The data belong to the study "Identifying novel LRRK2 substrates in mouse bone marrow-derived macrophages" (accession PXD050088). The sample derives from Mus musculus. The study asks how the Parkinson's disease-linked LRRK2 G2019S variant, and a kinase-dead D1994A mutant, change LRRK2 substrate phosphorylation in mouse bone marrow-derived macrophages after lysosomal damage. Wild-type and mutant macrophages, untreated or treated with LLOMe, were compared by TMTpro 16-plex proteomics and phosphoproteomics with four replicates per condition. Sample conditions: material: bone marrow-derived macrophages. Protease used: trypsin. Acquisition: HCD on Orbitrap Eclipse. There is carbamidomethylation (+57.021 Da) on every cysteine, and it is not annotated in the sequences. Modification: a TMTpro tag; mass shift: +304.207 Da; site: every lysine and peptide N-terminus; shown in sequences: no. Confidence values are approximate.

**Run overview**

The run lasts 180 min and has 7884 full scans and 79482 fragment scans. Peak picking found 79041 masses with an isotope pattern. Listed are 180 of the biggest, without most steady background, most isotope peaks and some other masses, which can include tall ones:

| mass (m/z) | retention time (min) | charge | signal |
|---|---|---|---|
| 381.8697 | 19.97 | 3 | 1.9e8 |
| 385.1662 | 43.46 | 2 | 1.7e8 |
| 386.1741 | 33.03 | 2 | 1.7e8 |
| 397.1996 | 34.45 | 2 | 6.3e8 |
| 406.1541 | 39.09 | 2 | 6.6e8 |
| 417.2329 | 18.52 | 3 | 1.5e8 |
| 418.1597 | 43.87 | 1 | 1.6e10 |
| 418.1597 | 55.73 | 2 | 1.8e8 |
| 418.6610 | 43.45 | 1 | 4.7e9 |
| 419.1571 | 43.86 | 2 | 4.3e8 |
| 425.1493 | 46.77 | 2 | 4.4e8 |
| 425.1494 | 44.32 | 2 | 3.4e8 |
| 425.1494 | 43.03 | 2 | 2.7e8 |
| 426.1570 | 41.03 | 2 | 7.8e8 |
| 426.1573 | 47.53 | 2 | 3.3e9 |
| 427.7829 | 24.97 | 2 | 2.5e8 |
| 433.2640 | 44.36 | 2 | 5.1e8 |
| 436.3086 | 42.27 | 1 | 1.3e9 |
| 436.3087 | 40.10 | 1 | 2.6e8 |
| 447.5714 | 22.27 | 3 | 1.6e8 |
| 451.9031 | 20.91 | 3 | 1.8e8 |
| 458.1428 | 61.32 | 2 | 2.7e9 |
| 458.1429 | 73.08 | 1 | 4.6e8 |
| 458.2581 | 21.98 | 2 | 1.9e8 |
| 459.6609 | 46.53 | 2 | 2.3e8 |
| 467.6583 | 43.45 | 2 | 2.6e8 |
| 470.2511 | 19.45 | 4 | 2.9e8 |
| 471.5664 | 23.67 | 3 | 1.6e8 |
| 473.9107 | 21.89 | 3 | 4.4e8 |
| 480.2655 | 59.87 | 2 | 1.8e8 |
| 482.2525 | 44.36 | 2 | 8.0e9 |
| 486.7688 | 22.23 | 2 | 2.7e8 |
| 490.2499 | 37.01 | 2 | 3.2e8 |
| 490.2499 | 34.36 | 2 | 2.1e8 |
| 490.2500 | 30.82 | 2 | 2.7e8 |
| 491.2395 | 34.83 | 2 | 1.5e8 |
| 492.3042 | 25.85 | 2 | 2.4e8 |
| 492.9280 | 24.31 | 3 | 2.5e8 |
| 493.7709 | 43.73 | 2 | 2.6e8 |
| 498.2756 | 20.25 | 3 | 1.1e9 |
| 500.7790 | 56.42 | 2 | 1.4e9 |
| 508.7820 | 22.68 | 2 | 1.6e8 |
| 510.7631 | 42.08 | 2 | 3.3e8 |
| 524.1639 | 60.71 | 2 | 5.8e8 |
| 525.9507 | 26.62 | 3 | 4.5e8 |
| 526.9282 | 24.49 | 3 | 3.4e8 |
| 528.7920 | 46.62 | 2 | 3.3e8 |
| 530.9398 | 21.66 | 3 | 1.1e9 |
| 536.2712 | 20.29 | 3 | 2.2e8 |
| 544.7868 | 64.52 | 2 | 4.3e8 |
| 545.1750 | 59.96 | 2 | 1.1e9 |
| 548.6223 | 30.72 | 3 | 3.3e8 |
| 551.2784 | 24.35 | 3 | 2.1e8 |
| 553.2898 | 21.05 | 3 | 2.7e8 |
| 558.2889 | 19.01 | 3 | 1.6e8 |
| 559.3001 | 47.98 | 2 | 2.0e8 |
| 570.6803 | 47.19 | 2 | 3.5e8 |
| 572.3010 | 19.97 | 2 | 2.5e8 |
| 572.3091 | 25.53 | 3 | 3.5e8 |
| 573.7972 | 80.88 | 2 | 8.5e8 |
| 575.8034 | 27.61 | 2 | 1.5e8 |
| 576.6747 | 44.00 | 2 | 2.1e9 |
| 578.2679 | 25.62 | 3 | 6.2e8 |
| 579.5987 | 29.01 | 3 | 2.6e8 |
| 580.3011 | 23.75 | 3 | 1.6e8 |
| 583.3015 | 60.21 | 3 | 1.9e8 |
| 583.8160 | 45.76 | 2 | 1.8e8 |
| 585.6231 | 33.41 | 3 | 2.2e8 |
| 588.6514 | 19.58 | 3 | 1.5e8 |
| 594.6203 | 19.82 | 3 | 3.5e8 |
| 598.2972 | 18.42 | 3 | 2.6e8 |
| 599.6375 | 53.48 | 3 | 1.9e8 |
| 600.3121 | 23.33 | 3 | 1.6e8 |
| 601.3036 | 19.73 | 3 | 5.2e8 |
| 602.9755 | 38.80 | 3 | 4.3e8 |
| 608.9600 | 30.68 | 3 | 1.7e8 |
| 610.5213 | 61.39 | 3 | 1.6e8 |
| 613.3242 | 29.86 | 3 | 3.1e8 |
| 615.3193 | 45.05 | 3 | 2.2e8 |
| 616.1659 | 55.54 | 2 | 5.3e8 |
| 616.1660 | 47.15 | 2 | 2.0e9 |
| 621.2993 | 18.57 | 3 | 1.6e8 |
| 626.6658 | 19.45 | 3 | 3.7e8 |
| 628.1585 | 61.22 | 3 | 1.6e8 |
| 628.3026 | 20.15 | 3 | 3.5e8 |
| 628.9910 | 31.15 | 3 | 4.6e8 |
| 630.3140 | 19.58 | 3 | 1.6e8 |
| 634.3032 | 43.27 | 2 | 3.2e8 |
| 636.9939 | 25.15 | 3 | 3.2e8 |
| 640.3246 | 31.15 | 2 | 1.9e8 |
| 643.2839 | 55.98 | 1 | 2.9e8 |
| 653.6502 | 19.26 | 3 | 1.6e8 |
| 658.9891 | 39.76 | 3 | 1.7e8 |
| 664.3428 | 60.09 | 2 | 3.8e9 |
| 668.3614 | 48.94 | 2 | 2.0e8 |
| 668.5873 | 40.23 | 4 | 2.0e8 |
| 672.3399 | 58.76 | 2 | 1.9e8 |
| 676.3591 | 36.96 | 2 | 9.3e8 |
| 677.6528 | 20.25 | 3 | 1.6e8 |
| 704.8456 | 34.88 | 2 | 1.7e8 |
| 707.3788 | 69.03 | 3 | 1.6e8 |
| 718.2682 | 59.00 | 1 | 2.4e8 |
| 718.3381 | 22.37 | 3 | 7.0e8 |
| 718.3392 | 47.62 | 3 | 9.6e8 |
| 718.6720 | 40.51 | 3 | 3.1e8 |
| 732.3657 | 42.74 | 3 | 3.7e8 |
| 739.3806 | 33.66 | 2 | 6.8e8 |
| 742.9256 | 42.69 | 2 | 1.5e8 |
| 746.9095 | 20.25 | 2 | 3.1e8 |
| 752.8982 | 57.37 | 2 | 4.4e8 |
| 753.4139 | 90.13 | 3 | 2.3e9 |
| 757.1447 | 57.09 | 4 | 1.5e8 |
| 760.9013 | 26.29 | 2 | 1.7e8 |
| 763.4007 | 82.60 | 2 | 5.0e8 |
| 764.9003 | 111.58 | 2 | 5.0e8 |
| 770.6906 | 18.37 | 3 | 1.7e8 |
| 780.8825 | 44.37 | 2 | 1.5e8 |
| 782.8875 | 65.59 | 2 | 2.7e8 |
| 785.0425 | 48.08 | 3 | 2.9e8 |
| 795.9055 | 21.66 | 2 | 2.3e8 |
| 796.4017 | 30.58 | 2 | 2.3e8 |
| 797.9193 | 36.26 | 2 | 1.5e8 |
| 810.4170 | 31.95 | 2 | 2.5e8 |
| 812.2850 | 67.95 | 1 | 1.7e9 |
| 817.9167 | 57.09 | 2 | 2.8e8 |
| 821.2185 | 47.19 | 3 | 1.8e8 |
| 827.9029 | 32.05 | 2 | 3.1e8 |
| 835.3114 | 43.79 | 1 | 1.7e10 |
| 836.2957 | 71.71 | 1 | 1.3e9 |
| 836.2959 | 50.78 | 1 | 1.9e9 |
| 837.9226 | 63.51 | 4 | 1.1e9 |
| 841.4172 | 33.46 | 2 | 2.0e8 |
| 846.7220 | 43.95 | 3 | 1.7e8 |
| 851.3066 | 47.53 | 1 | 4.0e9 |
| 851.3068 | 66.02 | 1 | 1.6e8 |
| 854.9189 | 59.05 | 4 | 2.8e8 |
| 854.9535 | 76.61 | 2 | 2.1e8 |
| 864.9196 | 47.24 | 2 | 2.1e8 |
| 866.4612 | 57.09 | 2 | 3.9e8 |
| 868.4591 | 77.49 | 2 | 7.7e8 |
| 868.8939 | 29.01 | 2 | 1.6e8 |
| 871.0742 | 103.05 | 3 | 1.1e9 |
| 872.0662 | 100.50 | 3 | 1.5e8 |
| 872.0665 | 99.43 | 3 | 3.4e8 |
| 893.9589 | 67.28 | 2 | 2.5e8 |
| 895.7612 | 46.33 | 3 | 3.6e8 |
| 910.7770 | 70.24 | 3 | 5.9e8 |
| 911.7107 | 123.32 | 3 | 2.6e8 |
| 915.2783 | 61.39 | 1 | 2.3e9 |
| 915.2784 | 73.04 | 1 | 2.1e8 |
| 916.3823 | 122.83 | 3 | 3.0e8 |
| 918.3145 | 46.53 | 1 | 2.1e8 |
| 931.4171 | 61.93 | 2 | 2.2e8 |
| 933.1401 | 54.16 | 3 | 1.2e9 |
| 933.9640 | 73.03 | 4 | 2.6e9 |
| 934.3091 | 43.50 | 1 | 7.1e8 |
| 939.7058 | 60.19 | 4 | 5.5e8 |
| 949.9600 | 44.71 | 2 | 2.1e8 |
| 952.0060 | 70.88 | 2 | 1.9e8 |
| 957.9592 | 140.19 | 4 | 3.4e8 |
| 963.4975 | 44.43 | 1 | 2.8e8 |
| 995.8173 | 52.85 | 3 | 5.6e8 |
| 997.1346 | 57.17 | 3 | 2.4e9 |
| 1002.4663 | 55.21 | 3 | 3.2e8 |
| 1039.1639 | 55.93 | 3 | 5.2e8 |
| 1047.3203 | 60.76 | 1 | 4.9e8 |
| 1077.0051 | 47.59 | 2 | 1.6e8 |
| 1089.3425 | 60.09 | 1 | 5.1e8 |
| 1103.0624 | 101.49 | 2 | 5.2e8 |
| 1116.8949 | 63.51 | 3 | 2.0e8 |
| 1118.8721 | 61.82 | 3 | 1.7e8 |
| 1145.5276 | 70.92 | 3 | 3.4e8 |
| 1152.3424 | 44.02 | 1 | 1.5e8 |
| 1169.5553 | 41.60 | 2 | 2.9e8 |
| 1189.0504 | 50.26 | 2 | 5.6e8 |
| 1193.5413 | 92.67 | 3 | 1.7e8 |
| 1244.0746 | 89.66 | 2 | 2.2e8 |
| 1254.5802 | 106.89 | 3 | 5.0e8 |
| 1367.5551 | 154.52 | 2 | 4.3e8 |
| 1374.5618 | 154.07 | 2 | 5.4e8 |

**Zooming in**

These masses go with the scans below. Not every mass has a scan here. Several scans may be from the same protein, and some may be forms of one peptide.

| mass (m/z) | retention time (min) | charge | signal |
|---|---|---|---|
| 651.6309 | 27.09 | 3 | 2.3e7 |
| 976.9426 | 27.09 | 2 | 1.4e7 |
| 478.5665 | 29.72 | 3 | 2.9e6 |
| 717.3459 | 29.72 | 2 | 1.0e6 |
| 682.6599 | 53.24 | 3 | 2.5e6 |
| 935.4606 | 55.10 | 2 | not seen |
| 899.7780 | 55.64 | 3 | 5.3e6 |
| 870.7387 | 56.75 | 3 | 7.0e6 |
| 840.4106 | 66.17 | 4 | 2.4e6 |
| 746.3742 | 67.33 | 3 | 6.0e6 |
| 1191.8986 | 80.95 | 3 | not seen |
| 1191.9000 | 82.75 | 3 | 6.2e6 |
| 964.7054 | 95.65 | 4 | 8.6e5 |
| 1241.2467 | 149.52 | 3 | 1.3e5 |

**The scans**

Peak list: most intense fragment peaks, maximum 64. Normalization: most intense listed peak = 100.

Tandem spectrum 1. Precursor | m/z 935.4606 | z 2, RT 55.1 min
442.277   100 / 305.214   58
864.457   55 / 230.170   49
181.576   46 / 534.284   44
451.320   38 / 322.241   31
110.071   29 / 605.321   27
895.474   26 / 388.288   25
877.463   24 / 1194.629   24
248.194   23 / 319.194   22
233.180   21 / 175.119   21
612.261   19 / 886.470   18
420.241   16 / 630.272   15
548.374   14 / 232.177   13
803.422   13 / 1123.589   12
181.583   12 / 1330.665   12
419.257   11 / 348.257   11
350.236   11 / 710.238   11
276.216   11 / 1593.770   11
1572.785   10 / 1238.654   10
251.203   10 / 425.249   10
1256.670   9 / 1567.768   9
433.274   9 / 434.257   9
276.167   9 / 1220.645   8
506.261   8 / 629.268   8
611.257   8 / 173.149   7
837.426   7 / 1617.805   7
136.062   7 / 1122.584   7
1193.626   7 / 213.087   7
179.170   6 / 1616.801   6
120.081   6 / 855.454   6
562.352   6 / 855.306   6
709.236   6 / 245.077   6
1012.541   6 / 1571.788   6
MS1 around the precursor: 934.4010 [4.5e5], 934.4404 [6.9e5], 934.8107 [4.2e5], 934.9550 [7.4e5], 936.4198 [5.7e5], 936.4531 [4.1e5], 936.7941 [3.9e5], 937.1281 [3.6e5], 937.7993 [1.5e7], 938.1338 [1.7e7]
Assignments:
y1	175.119
y4	442.277
b1	419.257
b2	534.284
b3	605.321
b5	803.422
y4-NH3	425.249
intact tag	305.214
Call: NDAPTPGTSTT[+79.9663]PGLR picked at isotope +1, probability 0.35; or NDAPTPGTS[+79.9663]TTPGLR picked at isotope +1, probability 0.15; or NDAPTPGT[+79.9663]STTPGLR picked at isotope +1, probability 0.10; or NDAPTPGTST[+79.9663]TPGLR picked at isotope +1, probability 0.05
The fragments leave the site open.
From: Transducin-like enhancer protein 3 (Tle3, Q08122), if the peptide is right

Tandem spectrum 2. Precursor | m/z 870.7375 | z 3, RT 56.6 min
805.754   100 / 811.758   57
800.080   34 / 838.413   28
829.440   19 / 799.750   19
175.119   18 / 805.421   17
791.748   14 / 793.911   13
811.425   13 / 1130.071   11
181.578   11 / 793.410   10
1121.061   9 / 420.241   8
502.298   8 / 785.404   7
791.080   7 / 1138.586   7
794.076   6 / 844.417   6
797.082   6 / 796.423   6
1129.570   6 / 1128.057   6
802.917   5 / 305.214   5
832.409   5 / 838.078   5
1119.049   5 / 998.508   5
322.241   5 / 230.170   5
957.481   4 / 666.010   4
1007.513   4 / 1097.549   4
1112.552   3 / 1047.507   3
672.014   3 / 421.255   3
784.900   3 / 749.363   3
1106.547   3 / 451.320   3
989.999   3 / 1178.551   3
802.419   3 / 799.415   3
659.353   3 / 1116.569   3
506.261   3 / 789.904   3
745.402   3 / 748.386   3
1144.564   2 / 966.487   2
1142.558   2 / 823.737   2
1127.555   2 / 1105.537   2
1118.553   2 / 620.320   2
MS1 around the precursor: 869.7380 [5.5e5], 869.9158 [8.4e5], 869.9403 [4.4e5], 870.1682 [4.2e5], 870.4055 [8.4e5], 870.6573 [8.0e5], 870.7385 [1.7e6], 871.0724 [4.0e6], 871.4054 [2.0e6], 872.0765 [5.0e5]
Assignments:
y1	175.119
y4	502.298
y7	829.440
b1	420.241
y7-H2O	811.425
y10-H3PO4	1097.549
b9-H3PO4²⁺	659.353
precursor-H3PO4³⁺	838.078
intact tag	305.214
Call: DFNRT[+79.9663]PGSRQAS[+79.9663]PTEVVER, probability 0.65; or DFNRTPGS[+79.9663]RQAS[+79.9663]PTEVVER, probability 0.20
The fragments leave the site open.
From: Pumilio homolog 2 (Pum2, Q80U58)

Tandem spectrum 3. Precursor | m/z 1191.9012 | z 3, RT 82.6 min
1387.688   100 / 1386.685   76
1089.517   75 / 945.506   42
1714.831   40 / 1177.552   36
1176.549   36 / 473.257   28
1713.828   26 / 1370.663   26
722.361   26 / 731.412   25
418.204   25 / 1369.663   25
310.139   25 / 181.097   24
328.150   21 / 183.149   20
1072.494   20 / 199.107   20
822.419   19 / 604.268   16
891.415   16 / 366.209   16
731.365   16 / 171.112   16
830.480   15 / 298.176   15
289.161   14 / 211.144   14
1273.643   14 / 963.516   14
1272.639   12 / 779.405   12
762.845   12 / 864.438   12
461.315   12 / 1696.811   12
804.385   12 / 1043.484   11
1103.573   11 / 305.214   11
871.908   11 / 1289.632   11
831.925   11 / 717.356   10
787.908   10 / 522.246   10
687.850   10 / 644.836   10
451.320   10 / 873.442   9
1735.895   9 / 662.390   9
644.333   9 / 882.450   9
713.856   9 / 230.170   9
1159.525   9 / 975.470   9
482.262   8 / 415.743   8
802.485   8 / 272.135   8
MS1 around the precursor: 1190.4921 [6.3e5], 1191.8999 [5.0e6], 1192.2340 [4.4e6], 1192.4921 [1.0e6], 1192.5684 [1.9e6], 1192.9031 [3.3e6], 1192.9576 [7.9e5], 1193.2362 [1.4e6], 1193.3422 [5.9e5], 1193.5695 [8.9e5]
Assignments:
y2	289.161
y3	418.204
y5	604.268
y6	717.356
y7	804.385
y8	891.415
y10	1089.517
y11	1176.549
y12	1289.632
y13	1386.685
y16	1713.828
b1	461.315
b3	662.390
b6	1043.484
b6²⁺	522.246
y2-NH3	272.135
y10-NH3	1072.494
y11-NH3	1159.525
y13-NH3	1369.663
y16-NH3	1696.811
b4-H3PO4	731.412
b4-H3PO4²⁺	366.209
b5-H3PO4	830.480
b5-H3PO4²⁺	415.743
b6-H3PO4	945.506
b6-H3PO4²⁺	473.257
b8-H3PO4	1103.573
b10-H3PO4²⁺	644.333
b11-H3PO4²⁺	687.850
b12-H3PO4²⁺	731.365
b13-H3PO4²⁺	787.908
LG internal	171.112
TP-H2O internal	181.097
PL-CO internal	183.149
TP internal	199.107
PL internal	211.144
PLS internal	298.176
PTE-H2O internal	310.139
PTE internal	328.150
intact tag	305.214
b10-H3PO4²⁺ iso1	644.836
y11 iso1	1177.552
y13-NH3 iso1	1370.663
y13 iso1	1387.688
y16 iso1	1714.831
Call: RSNS[+79.9663]VDTGPSSSLSTPTEPLSPTSSLGEERN, probability 0.90; or RS[+79.9663]NSVDTGPSSSLSTPTEPLSPTSSLGEERN, probability 0.05
The fragments leave the site open.
From: Glycogen [starch] synthase, muscle (Gys1, Q9Z1E4)

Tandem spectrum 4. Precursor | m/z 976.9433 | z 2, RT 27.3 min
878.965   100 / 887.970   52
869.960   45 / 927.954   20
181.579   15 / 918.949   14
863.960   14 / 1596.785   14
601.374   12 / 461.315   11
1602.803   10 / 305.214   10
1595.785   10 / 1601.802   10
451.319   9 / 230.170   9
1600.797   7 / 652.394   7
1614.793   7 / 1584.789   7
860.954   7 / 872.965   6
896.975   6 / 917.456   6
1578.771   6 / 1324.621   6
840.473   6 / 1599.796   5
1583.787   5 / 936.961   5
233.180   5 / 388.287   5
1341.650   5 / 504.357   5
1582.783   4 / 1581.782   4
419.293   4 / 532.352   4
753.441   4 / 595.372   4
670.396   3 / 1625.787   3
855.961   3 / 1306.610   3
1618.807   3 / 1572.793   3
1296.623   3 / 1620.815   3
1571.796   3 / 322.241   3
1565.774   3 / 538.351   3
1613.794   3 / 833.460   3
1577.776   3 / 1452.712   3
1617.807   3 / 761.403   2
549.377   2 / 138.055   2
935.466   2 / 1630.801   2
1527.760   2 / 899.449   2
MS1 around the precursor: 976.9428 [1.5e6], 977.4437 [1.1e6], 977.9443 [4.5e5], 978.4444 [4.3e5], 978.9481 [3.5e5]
Assignments:
y1	451.319
y2	538.351
y3	595.372
y4	652.394
y5	753.441
y6	840.473
b1	461.315
b2	532.352
b3-H3PO4	601.374
b4-H3PO4	761.403
a2	504.357
precursor-H3PO4²⁺	927.954
intact tag	305.214
Call: RAS[+79.9663]CSS[+79.9663]STGGSK, probability 0.40; or RAS[+79.9663]CS[+79.9663]SSTGGSK, probability 0.30; or RAS[+79.9663]CSSS[+79.9663]TGGSK, probability 0.15; or RASCS[+79.9663]S[+79.9663]STGGSK, probability 0.05
The fragments leave the site open.
From: Glycogen [starch] synthase, muscle (Gys1, Q9Z1E4)

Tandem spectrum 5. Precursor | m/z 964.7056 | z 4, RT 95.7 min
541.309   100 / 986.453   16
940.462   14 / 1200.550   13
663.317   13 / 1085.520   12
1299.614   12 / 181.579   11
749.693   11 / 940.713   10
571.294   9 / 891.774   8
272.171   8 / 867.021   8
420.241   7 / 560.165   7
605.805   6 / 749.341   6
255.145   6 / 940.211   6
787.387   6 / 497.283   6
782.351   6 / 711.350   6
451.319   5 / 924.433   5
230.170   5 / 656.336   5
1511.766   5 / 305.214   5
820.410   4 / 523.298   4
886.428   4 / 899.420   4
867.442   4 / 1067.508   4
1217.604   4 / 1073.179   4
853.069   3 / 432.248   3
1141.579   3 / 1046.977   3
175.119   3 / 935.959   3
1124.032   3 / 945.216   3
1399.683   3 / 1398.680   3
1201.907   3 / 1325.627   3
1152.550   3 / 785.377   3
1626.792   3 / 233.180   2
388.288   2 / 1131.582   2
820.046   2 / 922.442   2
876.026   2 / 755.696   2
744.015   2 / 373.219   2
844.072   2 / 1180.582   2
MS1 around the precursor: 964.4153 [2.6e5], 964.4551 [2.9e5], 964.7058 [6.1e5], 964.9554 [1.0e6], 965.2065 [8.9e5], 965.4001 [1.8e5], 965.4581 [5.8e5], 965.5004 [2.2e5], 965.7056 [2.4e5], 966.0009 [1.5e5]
Assignments:
y1	175.119
y2	272.171
y3	373.219
y5	541.309
y6	656.336
y7	785.377
y8	899.420
y9	986.453
y10	1085.520
y11	1200.550
y12	1299.614
y13	1398.680
y14	1511.766
y15	1626.792
b1	420.241
b5²⁺	432.248
b7	1141.579
b7²⁺	571.294
b14³⁺	744.015
b15³⁺	782.351
b16³⁺	820.046
b17³⁺	853.069
b19³⁺	924.433
y2-NH3	255.145
y5-H2O	523.298
b8-H3PO4²⁺	605.805
b9-H3PO4	1325.627
b9-H3PO4²⁺	663.317
b11-H3PO4²⁺	749.341
b15-H3PO4²⁺	1124.032
b16-H3PO4²⁺	1180.582
precursor-H3PO4⁴⁺	940.211
intact tag	305.214
precursor-H3PO4⁴⁺ iso1	940.462
precursor-H3PO4⁴⁺ iso2	940.713
y13 iso1	1399.683
Call: DSLSRYDS[+79.9663]DGDKSDDLVVDVSNEDPATPR, probability 0.99
From: Transducin-like enhancer protein 3 (Tle3, Q08122)

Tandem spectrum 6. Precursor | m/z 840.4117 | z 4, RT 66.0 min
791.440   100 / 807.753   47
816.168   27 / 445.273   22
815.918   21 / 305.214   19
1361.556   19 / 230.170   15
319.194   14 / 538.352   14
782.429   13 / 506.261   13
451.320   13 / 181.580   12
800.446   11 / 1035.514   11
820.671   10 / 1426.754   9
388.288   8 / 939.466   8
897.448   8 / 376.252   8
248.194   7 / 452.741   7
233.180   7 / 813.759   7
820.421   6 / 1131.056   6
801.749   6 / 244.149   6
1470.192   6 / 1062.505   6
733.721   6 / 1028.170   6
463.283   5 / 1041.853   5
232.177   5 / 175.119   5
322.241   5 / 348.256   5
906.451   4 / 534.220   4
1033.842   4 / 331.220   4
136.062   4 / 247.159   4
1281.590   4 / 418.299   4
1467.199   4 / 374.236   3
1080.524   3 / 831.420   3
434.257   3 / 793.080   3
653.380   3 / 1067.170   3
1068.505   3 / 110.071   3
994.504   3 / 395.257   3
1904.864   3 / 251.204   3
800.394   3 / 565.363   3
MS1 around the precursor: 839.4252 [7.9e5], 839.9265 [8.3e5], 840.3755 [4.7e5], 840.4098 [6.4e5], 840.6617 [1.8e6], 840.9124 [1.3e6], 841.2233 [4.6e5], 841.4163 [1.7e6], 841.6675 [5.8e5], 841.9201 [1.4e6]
Assignments:
y1	451.320
y2	538.352
y3	653.380
y4	782.429
y5	897.448
y13³⁺	733.721
y18³⁺	939.466
b1	376.252
b2-H3PO4	445.273
b7-H3PO4	1062.505
a1	348.256
precursor-H3PO4⁴⁺	815.918
intact tag	305.214
precursor-H3PO4⁴⁺ iso1	816.168
Call: AS[+79.9663]PFEEDQNRDLKQDDEDSK, probability 0.90
From: Pumilio homolog 2 (Pum2, Q80U58)

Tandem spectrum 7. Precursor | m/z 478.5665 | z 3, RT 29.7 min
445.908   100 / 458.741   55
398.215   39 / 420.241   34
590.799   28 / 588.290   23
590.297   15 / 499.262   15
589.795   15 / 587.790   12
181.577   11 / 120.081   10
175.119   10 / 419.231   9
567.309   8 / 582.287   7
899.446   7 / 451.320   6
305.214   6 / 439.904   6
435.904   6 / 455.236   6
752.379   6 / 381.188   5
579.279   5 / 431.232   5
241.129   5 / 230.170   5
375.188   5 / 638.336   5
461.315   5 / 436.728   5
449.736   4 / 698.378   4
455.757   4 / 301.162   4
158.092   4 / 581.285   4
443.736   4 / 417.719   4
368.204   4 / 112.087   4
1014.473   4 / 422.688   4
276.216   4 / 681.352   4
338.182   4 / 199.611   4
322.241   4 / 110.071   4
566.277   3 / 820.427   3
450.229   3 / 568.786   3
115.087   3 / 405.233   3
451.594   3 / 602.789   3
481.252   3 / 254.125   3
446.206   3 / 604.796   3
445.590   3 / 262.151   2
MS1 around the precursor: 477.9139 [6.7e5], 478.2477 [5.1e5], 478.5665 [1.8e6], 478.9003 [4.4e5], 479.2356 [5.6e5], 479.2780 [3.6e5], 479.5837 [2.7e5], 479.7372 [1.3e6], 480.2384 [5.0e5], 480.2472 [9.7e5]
Assignments:
y1	175.119
b1	420.241
b2	567.309
b3	681.352
b4²⁺	419.231
y1-NH3	158.092
y3-H3PO4	301.162
y4-H3PO4	398.215
y4-H3PO4²⁺	199.611
y5-H3PO4	499.262
y8-H3PO4²⁺	458.741
b4-NH3	820.427
precursor-H3PO4³⁺	445.908
R-NH3 immonium	112.087
F immonium	120.081
intact tag	305.214
Call: DFNRTPGS[+79.9663]R, probability 0.95
From: Pumilio homolog 2 (Pum2, Q80U58)

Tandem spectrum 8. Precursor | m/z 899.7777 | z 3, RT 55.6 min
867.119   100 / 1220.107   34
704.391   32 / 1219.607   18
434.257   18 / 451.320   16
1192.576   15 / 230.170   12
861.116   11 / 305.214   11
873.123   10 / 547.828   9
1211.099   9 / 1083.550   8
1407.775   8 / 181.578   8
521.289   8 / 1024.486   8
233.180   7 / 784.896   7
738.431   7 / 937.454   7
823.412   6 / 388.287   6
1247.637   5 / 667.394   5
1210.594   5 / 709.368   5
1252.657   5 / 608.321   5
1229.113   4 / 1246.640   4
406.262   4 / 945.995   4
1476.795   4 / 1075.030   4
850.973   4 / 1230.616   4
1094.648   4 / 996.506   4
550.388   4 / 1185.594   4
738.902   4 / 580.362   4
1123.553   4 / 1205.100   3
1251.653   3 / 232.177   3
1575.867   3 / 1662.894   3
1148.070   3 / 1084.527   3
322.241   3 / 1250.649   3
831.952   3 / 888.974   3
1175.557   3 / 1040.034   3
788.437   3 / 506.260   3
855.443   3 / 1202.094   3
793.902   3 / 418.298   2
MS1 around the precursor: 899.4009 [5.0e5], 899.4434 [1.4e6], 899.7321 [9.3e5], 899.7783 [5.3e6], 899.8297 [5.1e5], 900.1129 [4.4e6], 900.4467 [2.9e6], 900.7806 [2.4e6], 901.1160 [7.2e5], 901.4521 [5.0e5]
Assignments:
y1	451.320
y2	580.362
y3	667.394
y4	738.431
y7	1094.648
y7²⁺	547.828
y10	1407.775
y10²⁺	704.391
b1	434.257
b2	521.289
b3	608.321
b4	709.368
b5	823.412
b6	937.454
b7	1024.486
b8	1123.553
y11-H3PO4	1476.795
y11-H3PO4²⁺	738.902
y12-H3PO4	1575.867
y12-H3PO4²⁺	788.437
y13-H3PO4	1662.894
y13-H3PO4²⁺	831.952
y14-H3PO4²⁺	888.974
y15-H3PO4²⁺	945.995
y17-H3PO4²⁺	1040.034
y18-H3PO4²⁺	1083.550
b9-H3PO4	1192.576
a1	406.262
precursor-H3PO4³⁺	867.119
intact tag	305.214
Call: ESSTNNSVS[+79.9663]PSESLRASEK, probability 0.99
From: Transducin-like enhancer protein 3 (Tle3, Q08122)

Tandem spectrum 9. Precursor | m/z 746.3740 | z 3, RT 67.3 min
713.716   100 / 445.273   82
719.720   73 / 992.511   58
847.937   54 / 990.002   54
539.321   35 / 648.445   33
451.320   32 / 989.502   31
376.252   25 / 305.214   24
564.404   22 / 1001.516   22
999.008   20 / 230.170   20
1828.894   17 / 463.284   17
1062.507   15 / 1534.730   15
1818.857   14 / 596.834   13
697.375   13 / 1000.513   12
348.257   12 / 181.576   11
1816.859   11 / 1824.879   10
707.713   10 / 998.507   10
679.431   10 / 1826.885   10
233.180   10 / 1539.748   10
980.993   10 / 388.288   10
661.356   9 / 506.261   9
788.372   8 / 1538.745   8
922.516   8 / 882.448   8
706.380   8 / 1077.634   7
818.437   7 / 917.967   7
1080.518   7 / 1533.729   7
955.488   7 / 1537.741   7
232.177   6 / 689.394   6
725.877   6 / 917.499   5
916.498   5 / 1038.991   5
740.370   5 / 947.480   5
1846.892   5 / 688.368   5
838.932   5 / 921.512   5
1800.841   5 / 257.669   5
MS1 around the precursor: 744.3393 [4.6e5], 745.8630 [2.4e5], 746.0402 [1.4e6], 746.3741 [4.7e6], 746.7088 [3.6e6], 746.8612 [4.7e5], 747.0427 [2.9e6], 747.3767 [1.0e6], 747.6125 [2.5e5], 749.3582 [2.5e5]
Assignments:
y1	451.320
y2	564.404
y3	679.431
y6	1077.634
y6²⁺	539.321
y7²⁺	596.834
y8²⁺	661.356
y9²⁺	725.877
y11²⁺	847.937
b1	376.252
y11-H2O²⁺	838.932
y12-H3PO4²⁺	882.448
b2-H3PO4	445.273
b4-H3PO4	689.394
b5-H3PO4	818.437
b6-H3PO4	947.480
b7-H3PO4	1062.507
b11-H3PO4²⁺	788.372
a1	348.257
precursor-H3PO4³⁺	713.716
precursor-H2O³⁺	740.370
intact tag	305.214
Call: AS[+79.9663]PFEEDQNRDLK, probability 0.99
From: Pumilio homolog 2 (Pum2, Q80U58)

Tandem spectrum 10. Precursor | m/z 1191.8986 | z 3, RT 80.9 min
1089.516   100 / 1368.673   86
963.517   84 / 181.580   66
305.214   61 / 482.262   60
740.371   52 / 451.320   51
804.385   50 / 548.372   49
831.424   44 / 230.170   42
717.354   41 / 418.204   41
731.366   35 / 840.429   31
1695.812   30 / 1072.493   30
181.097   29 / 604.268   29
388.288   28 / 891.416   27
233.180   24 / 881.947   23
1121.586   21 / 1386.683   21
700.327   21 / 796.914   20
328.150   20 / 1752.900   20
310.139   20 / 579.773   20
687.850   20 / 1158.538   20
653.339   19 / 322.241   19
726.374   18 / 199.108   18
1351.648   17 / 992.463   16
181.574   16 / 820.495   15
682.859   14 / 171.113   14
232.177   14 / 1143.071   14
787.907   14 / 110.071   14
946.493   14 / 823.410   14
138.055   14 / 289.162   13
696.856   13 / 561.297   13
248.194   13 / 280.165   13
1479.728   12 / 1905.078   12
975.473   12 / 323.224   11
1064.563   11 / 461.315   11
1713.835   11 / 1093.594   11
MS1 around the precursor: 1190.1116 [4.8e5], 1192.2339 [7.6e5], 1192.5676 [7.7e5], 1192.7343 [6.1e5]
Assignments:
y2	289.162
y3	418.204
y5	604.268
y6	717.354
y7	804.385
y8	891.416
y9	992.463
y10	1089.516
b1	461.315
b6	963.517
b6²⁺	482.262
b7	1064.563
b8	1121.586
b8²⁺	561.297
b10²⁺	653.339
b11²⁺	696.856
b12	1479.728
b12²⁺	740.371
b13²⁺	796.914
b14²⁺	840.429
y6-NH3	700.327
y10-NH3	1072.493
y11-H3PO4	1158.538
y11-H3PO4²⁺	579.773
y13-H3PO4	1368.673
y16-H3PO4	1695.812
b6-NH3	946.493
b11-H2O²⁺	687.850
b12-H2O²⁺	731.366
b13-H2O²⁺	787.907
b14-H2O²⁺	831.424
b15-H2O²⁺	881.947
a8	1093.594
LG internal	171.113
TP-H2O internal	181.097
TP internal	199.108
PTE-H2O internal	310.139
PTE internal	328.150
intact tag	305.214
Call: RSNSVDTGPSSSLSTPTEPLS[+79.9663]PTSSLGEERN, probability 0.45; or RSNSVDTGPSSSLST[+79.9663]PTEPLSPTSSLGEERN, probability 0.30; or RSNSVDTGPSSSLS[+79.9663]TPTEPLSPTSSLGEERN, probability 0.20
The fragments leave the site open.
From: Glycogen [starch] synthase, muscle (Gys1, Q9Z1E4)

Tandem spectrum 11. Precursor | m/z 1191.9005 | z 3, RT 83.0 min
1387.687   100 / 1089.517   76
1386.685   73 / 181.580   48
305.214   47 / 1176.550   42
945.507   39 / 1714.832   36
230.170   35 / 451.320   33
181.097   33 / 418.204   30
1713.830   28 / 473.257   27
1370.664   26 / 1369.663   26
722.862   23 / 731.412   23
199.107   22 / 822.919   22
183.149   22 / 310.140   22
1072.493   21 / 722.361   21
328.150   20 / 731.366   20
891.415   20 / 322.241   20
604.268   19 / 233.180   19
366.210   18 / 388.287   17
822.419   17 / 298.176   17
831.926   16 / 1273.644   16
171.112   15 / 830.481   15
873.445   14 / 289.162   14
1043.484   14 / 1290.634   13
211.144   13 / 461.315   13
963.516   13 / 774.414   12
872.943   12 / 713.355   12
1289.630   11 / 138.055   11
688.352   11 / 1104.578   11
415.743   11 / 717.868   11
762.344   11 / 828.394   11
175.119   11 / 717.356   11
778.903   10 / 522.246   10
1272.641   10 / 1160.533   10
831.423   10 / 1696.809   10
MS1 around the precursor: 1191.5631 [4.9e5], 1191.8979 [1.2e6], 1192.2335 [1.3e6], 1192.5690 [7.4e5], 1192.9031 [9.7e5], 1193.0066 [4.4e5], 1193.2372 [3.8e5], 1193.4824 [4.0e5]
Same precursor as scan 3 and at about the same time. Recurring here: scan 3's y5, y6, y8, y10, y11, y12, y13 and y16.
Assignments:
y2	289.162
y3	418.204
y5	604.268
y6	717.356
y8	891.415
y10	1089.517
y11	1176.550
y12	1289.630
y13	1386.685
y16	1713.830
b1	461.315
b6	1043.484
b6²⁺	522.246
y10-NH3	1072.493
y13-NH3	1369.663
y16-NH3	1696.809
b4-H3PO4	731.412
b4-H3PO4²⁺	366.210
b5-H3PO4	830.481
b5-H3PO4²⁺	415.743
b6-H3PO4	945.507
b6-H3PO4²⁺	473.257
b12-H3PO4²⁺	731.366
b14-H3PO4²⁺	831.423
LG internal	171.112
TP-H2O internal	181.097
PL-CO internal	183.149
TP internal	199.107
PL internal	211.144
PLS internal	298.176
PTE-H2O internal	310.140
PTE internal	328.150
intact tag	305.214
b14-H3PO4²⁺ iso1	831.926
y12 iso1	1290.634
y13-NH3 iso1	1370.664
y13 iso1	1387.687
y16 iso1	1714.832
Call: RSNS[+79.9663]VDTGPSSSLSTPTEPLSPTSSLGEERN, probability 0.60; or RS[+79.9663]NSVDTGPSSSLSTPTEPLSPTSSLGEERN, probability 0.35
The fragments leave the site open.
From: Glycogen [starch] synthase, muscle (Gys1, Q9Z1E4)

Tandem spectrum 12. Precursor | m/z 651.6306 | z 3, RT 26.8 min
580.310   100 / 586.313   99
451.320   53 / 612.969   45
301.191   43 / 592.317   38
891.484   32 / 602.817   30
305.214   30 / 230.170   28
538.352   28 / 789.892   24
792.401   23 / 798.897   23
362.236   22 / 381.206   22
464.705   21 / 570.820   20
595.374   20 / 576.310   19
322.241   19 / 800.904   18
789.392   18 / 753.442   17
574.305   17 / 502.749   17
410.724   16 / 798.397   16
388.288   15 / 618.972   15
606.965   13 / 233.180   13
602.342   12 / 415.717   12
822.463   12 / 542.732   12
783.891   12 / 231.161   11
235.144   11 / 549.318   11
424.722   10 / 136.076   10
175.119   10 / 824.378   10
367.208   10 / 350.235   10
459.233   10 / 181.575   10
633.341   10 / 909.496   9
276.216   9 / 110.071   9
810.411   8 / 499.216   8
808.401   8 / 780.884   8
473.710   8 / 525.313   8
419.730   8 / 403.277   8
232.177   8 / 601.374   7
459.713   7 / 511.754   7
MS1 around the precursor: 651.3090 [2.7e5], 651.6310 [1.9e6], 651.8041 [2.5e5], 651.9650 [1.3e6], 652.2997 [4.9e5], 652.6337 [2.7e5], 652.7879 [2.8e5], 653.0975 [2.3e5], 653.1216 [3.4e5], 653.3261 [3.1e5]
Assignments:
y1	451.320
y2	538.352
y3	595.374
y5	753.442
b1²⁺	231.161
b5²⁺	473.710
y6-H3PO4	822.463
y7-H3PO4	909.496
b3-H3PO4	601.374
b3-H3PO4²⁺	301.191
b4-H3PO4²⁺	381.206
b5-H3PO4²⁺	424.722
b5-H2O²⁺	464.705
precursor-H3PO4³⁺	618.972
intact tag	305.214
Call: RAS[+79.9663]CSSS[+79.9663]TGGSK, probability 0.55; or RAS[+79.9663]CSSST[+79.9663]GGSK, probability 0.20; or RAS[+79.9663]CSS[+79.9663]STGGSK, probability 0.20
The fragments leave the site open.
From: Glycogen [starch] synthase, muscle (Gys1, Q9Z1E4)

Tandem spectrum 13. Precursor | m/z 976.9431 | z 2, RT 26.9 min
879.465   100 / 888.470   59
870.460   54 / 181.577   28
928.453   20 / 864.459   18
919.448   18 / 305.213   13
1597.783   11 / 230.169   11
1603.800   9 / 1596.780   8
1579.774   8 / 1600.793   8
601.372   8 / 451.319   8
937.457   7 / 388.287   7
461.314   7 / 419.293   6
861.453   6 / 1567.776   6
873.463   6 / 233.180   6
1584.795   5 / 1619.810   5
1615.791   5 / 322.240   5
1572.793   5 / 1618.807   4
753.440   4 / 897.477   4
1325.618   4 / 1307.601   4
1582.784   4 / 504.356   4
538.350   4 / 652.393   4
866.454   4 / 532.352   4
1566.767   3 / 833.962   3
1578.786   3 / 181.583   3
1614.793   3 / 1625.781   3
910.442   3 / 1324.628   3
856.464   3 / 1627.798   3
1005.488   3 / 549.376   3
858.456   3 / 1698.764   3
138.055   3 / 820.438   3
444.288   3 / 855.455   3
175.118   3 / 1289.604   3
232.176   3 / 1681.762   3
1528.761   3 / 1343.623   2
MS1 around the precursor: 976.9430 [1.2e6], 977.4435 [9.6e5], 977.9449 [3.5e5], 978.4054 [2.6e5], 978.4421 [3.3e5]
Assignments:
y1	451.319
y2	538.350
y4	652.393
y5	753.440
b1	461.314
b2	532.352
b3-H2O	601.372
a2	504.356
intact tag	305.213
Call: RASCSS[+79.9663]S[+79.9663]TGGSK, probability 0.35; or RAS[+79.9663]CSSS[+79.9663]TGGSK, probability 0.15; or RAS[+79.9663]CS[+79.9663]SSTGGSK, probability 0.15; or RAS[+79.9663]CSS[+79.9663]STGGSK, probability 0.10
The fragments leave the site open.
From: Glycogen [starch] synthase, muscle (Gys1, Q9Z1E4), if the peptide is right

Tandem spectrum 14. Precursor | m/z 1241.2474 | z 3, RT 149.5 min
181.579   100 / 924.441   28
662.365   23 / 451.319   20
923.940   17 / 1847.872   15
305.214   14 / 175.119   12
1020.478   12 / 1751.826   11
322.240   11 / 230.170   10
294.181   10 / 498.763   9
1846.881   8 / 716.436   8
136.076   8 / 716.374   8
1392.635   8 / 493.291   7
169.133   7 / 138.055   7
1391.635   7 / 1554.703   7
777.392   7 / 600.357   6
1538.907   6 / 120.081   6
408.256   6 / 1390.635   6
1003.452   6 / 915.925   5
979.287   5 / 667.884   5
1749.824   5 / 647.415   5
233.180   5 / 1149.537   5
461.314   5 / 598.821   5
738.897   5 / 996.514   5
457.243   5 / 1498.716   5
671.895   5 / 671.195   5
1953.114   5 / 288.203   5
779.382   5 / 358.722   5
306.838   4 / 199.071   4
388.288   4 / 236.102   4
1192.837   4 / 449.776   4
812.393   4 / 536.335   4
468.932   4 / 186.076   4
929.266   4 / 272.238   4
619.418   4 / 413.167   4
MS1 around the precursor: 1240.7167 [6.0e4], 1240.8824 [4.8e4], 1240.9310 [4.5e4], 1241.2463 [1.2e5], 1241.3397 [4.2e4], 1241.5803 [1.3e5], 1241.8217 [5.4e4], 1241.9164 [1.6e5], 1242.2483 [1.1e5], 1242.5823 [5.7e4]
Assignments:
y1	175.119
y2	288.203
y5	662.365
y6	777.392
y8	1020.478
y11	1390.635
y14	1749.824
y15	1846.881
y15²⁺	923.940
b1	461.314
b3	647.415
b5²⁺	457.243
y8-NH3	1003.452
b4-H3PO4	716.436
b4-H3PO4²⁺	358.722
b5-H3PO4²⁺	408.256
b6-H3PO4	996.514
b6-H3PO4²⁺	498.763
b8-H3PO4²⁺	598.821
a3	619.418
PPV internal	294.181
Y immonium	136.076
intact tag	305.214
y15²⁺ iso1	924.441
y11 iso1	1391.635
y11 iso2	1392.635
y15 iso1	1847.872
Call: RSVS[+79.9663]VT[+79.9663]SITS[+79.9663]TVLPPVYNQQNEDTCIIR, probability 0.40; or RSVS[+79.9663]VT[+79.9663]SITST[+79.9663]VLPPVYNQQNEDTCIIR, probability 0.20; or RSVS[+79.9663]VT[+79.9663]SIT[+79.9663]STVLPPVYNQQNEDTCIIR, probability 0.20
The fragments leave the site open.
From: Ral guanine nucleotide dissociation stimulator-like 1 (Rgl1, Q60695)

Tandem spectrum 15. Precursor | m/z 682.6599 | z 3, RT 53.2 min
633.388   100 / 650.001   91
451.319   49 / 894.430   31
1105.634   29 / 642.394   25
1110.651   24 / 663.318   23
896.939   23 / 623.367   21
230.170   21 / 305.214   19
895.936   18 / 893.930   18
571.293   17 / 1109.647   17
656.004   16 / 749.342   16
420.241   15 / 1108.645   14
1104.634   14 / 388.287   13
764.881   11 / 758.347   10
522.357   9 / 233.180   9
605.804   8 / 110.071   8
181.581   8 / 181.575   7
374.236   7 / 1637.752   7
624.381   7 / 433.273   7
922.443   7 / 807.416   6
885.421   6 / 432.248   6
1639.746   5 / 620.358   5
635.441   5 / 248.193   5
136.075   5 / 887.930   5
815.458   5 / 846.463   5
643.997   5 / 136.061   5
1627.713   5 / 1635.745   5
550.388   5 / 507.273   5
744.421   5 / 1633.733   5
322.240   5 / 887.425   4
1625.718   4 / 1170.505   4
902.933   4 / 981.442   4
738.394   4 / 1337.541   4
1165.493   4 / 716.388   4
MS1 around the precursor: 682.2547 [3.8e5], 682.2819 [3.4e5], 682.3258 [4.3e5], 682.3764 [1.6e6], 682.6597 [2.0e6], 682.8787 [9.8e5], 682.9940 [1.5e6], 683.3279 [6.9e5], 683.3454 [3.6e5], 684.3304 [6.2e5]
Compared with scan 5, the neutral mass is about 1809.84 Da lighter. The peaks in common include that scan's b1, b5²⁺ and b7²⁺.
Assignments:
y1	451.319
y3	623.367
y4	738.394
b1	420.241
b2	507.273
b3	620.358
b5²⁺	432.248
b7²⁺	571.293
y5-H3PO4	807.416
y6-H3PO4	922.443
y11-H3PO4²⁺	764.881
b5-NH3	846.463
b8-H3PO4²⁺	605.804
b9-H3PO4²⁺	663.318
b11-H3PO4²⁺	749.342
precursor-H3PO4³⁺	650.001
Y immonium	136.075
intact tag	305.214
Call: DSLSRYDS[+79.9663]DGDK, probability 0.99
From: Transducin-like enhancer protein 3 (Tle3, Q08122)

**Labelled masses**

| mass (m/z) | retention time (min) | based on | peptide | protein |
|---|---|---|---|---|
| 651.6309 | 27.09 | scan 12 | RAS[+79.9663]CSSS[+79.9663]TGGSK (site uncertain) | Gys1 |
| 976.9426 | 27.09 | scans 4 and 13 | RAS[+79.9663]CSS[+79.9663]STGGSK (site uncertain) | Gys1 |
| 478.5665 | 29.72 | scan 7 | DFNRTPGS[+79.9663]R | Pum2 |
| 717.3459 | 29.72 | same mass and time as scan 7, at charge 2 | DFNRTPGS[+79.9663]R | Pum2 |
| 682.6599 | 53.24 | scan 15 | DSLSRYDS[+79.9663]DGDK | Tle3 |
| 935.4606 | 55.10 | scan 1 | NDAPTPGTSTT[+79.9663]PGLR picked at isotope +1 (only a guess) | Tle3, if the peptide is right |
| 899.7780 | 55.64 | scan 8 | ESSTNNSVS[+79.9663]PSESLRASEK | Tle3 |
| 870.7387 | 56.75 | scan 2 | DFNRT[+79.9663]PGSRQAS[+79.9663]PTEVVER (site uncertain) | Pum2 |
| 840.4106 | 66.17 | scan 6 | AS[+79.9663]PFEEDQNRDLKQDDEDSK | Pum2 |
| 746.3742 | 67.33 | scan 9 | AS[+79.9663]PFEEDQNRDLK | Pum2 |
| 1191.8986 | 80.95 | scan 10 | RSNSVDTGPSSSLSTPTEPLS[+79.9663]PTSSLGEERN (site uncertain) | Gys1 |
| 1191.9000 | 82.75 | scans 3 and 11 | RSNS[+79.9663]VDTGPSSSLSTPTEPLSPTSSLGEERN (site uncertain) | Gys1 |
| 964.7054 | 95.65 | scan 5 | DSLSRYDS[+79.9663]DGDKSDDLVVDVSNEDPATPR | Tle3 |
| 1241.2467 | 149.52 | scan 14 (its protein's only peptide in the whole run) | RSVS[+79.9663]VT[+79.9663]SITS[+79.9663]TVLPPVYNQQNEDTCIIR (site uncertain) | Rgl1 (rests on one peptide) |

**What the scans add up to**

- Scans 2, 6, 7 and 9: 4 peptides of Pumilio homolog 2 (Pum2, Q80U58). These scans cover residues 135-154 and 170-188 of its 1066 residues.
- Scans 3, 4, 10, 11 and 12: 2 peptides of Glycogen [starch] synthase, muscle (Gys1, Q9Z1E4). These scans cover residues 696-738 of its 738 residues. Scan 13 may belong here too.
- Scans 5, 8 and 15: 3 peptides of Transducin-like enhancer protein 3 (Tle3, Q08122). These scans cover residues 195-213 and 233-261 of its 772 residues. Scan 1 may belong here too.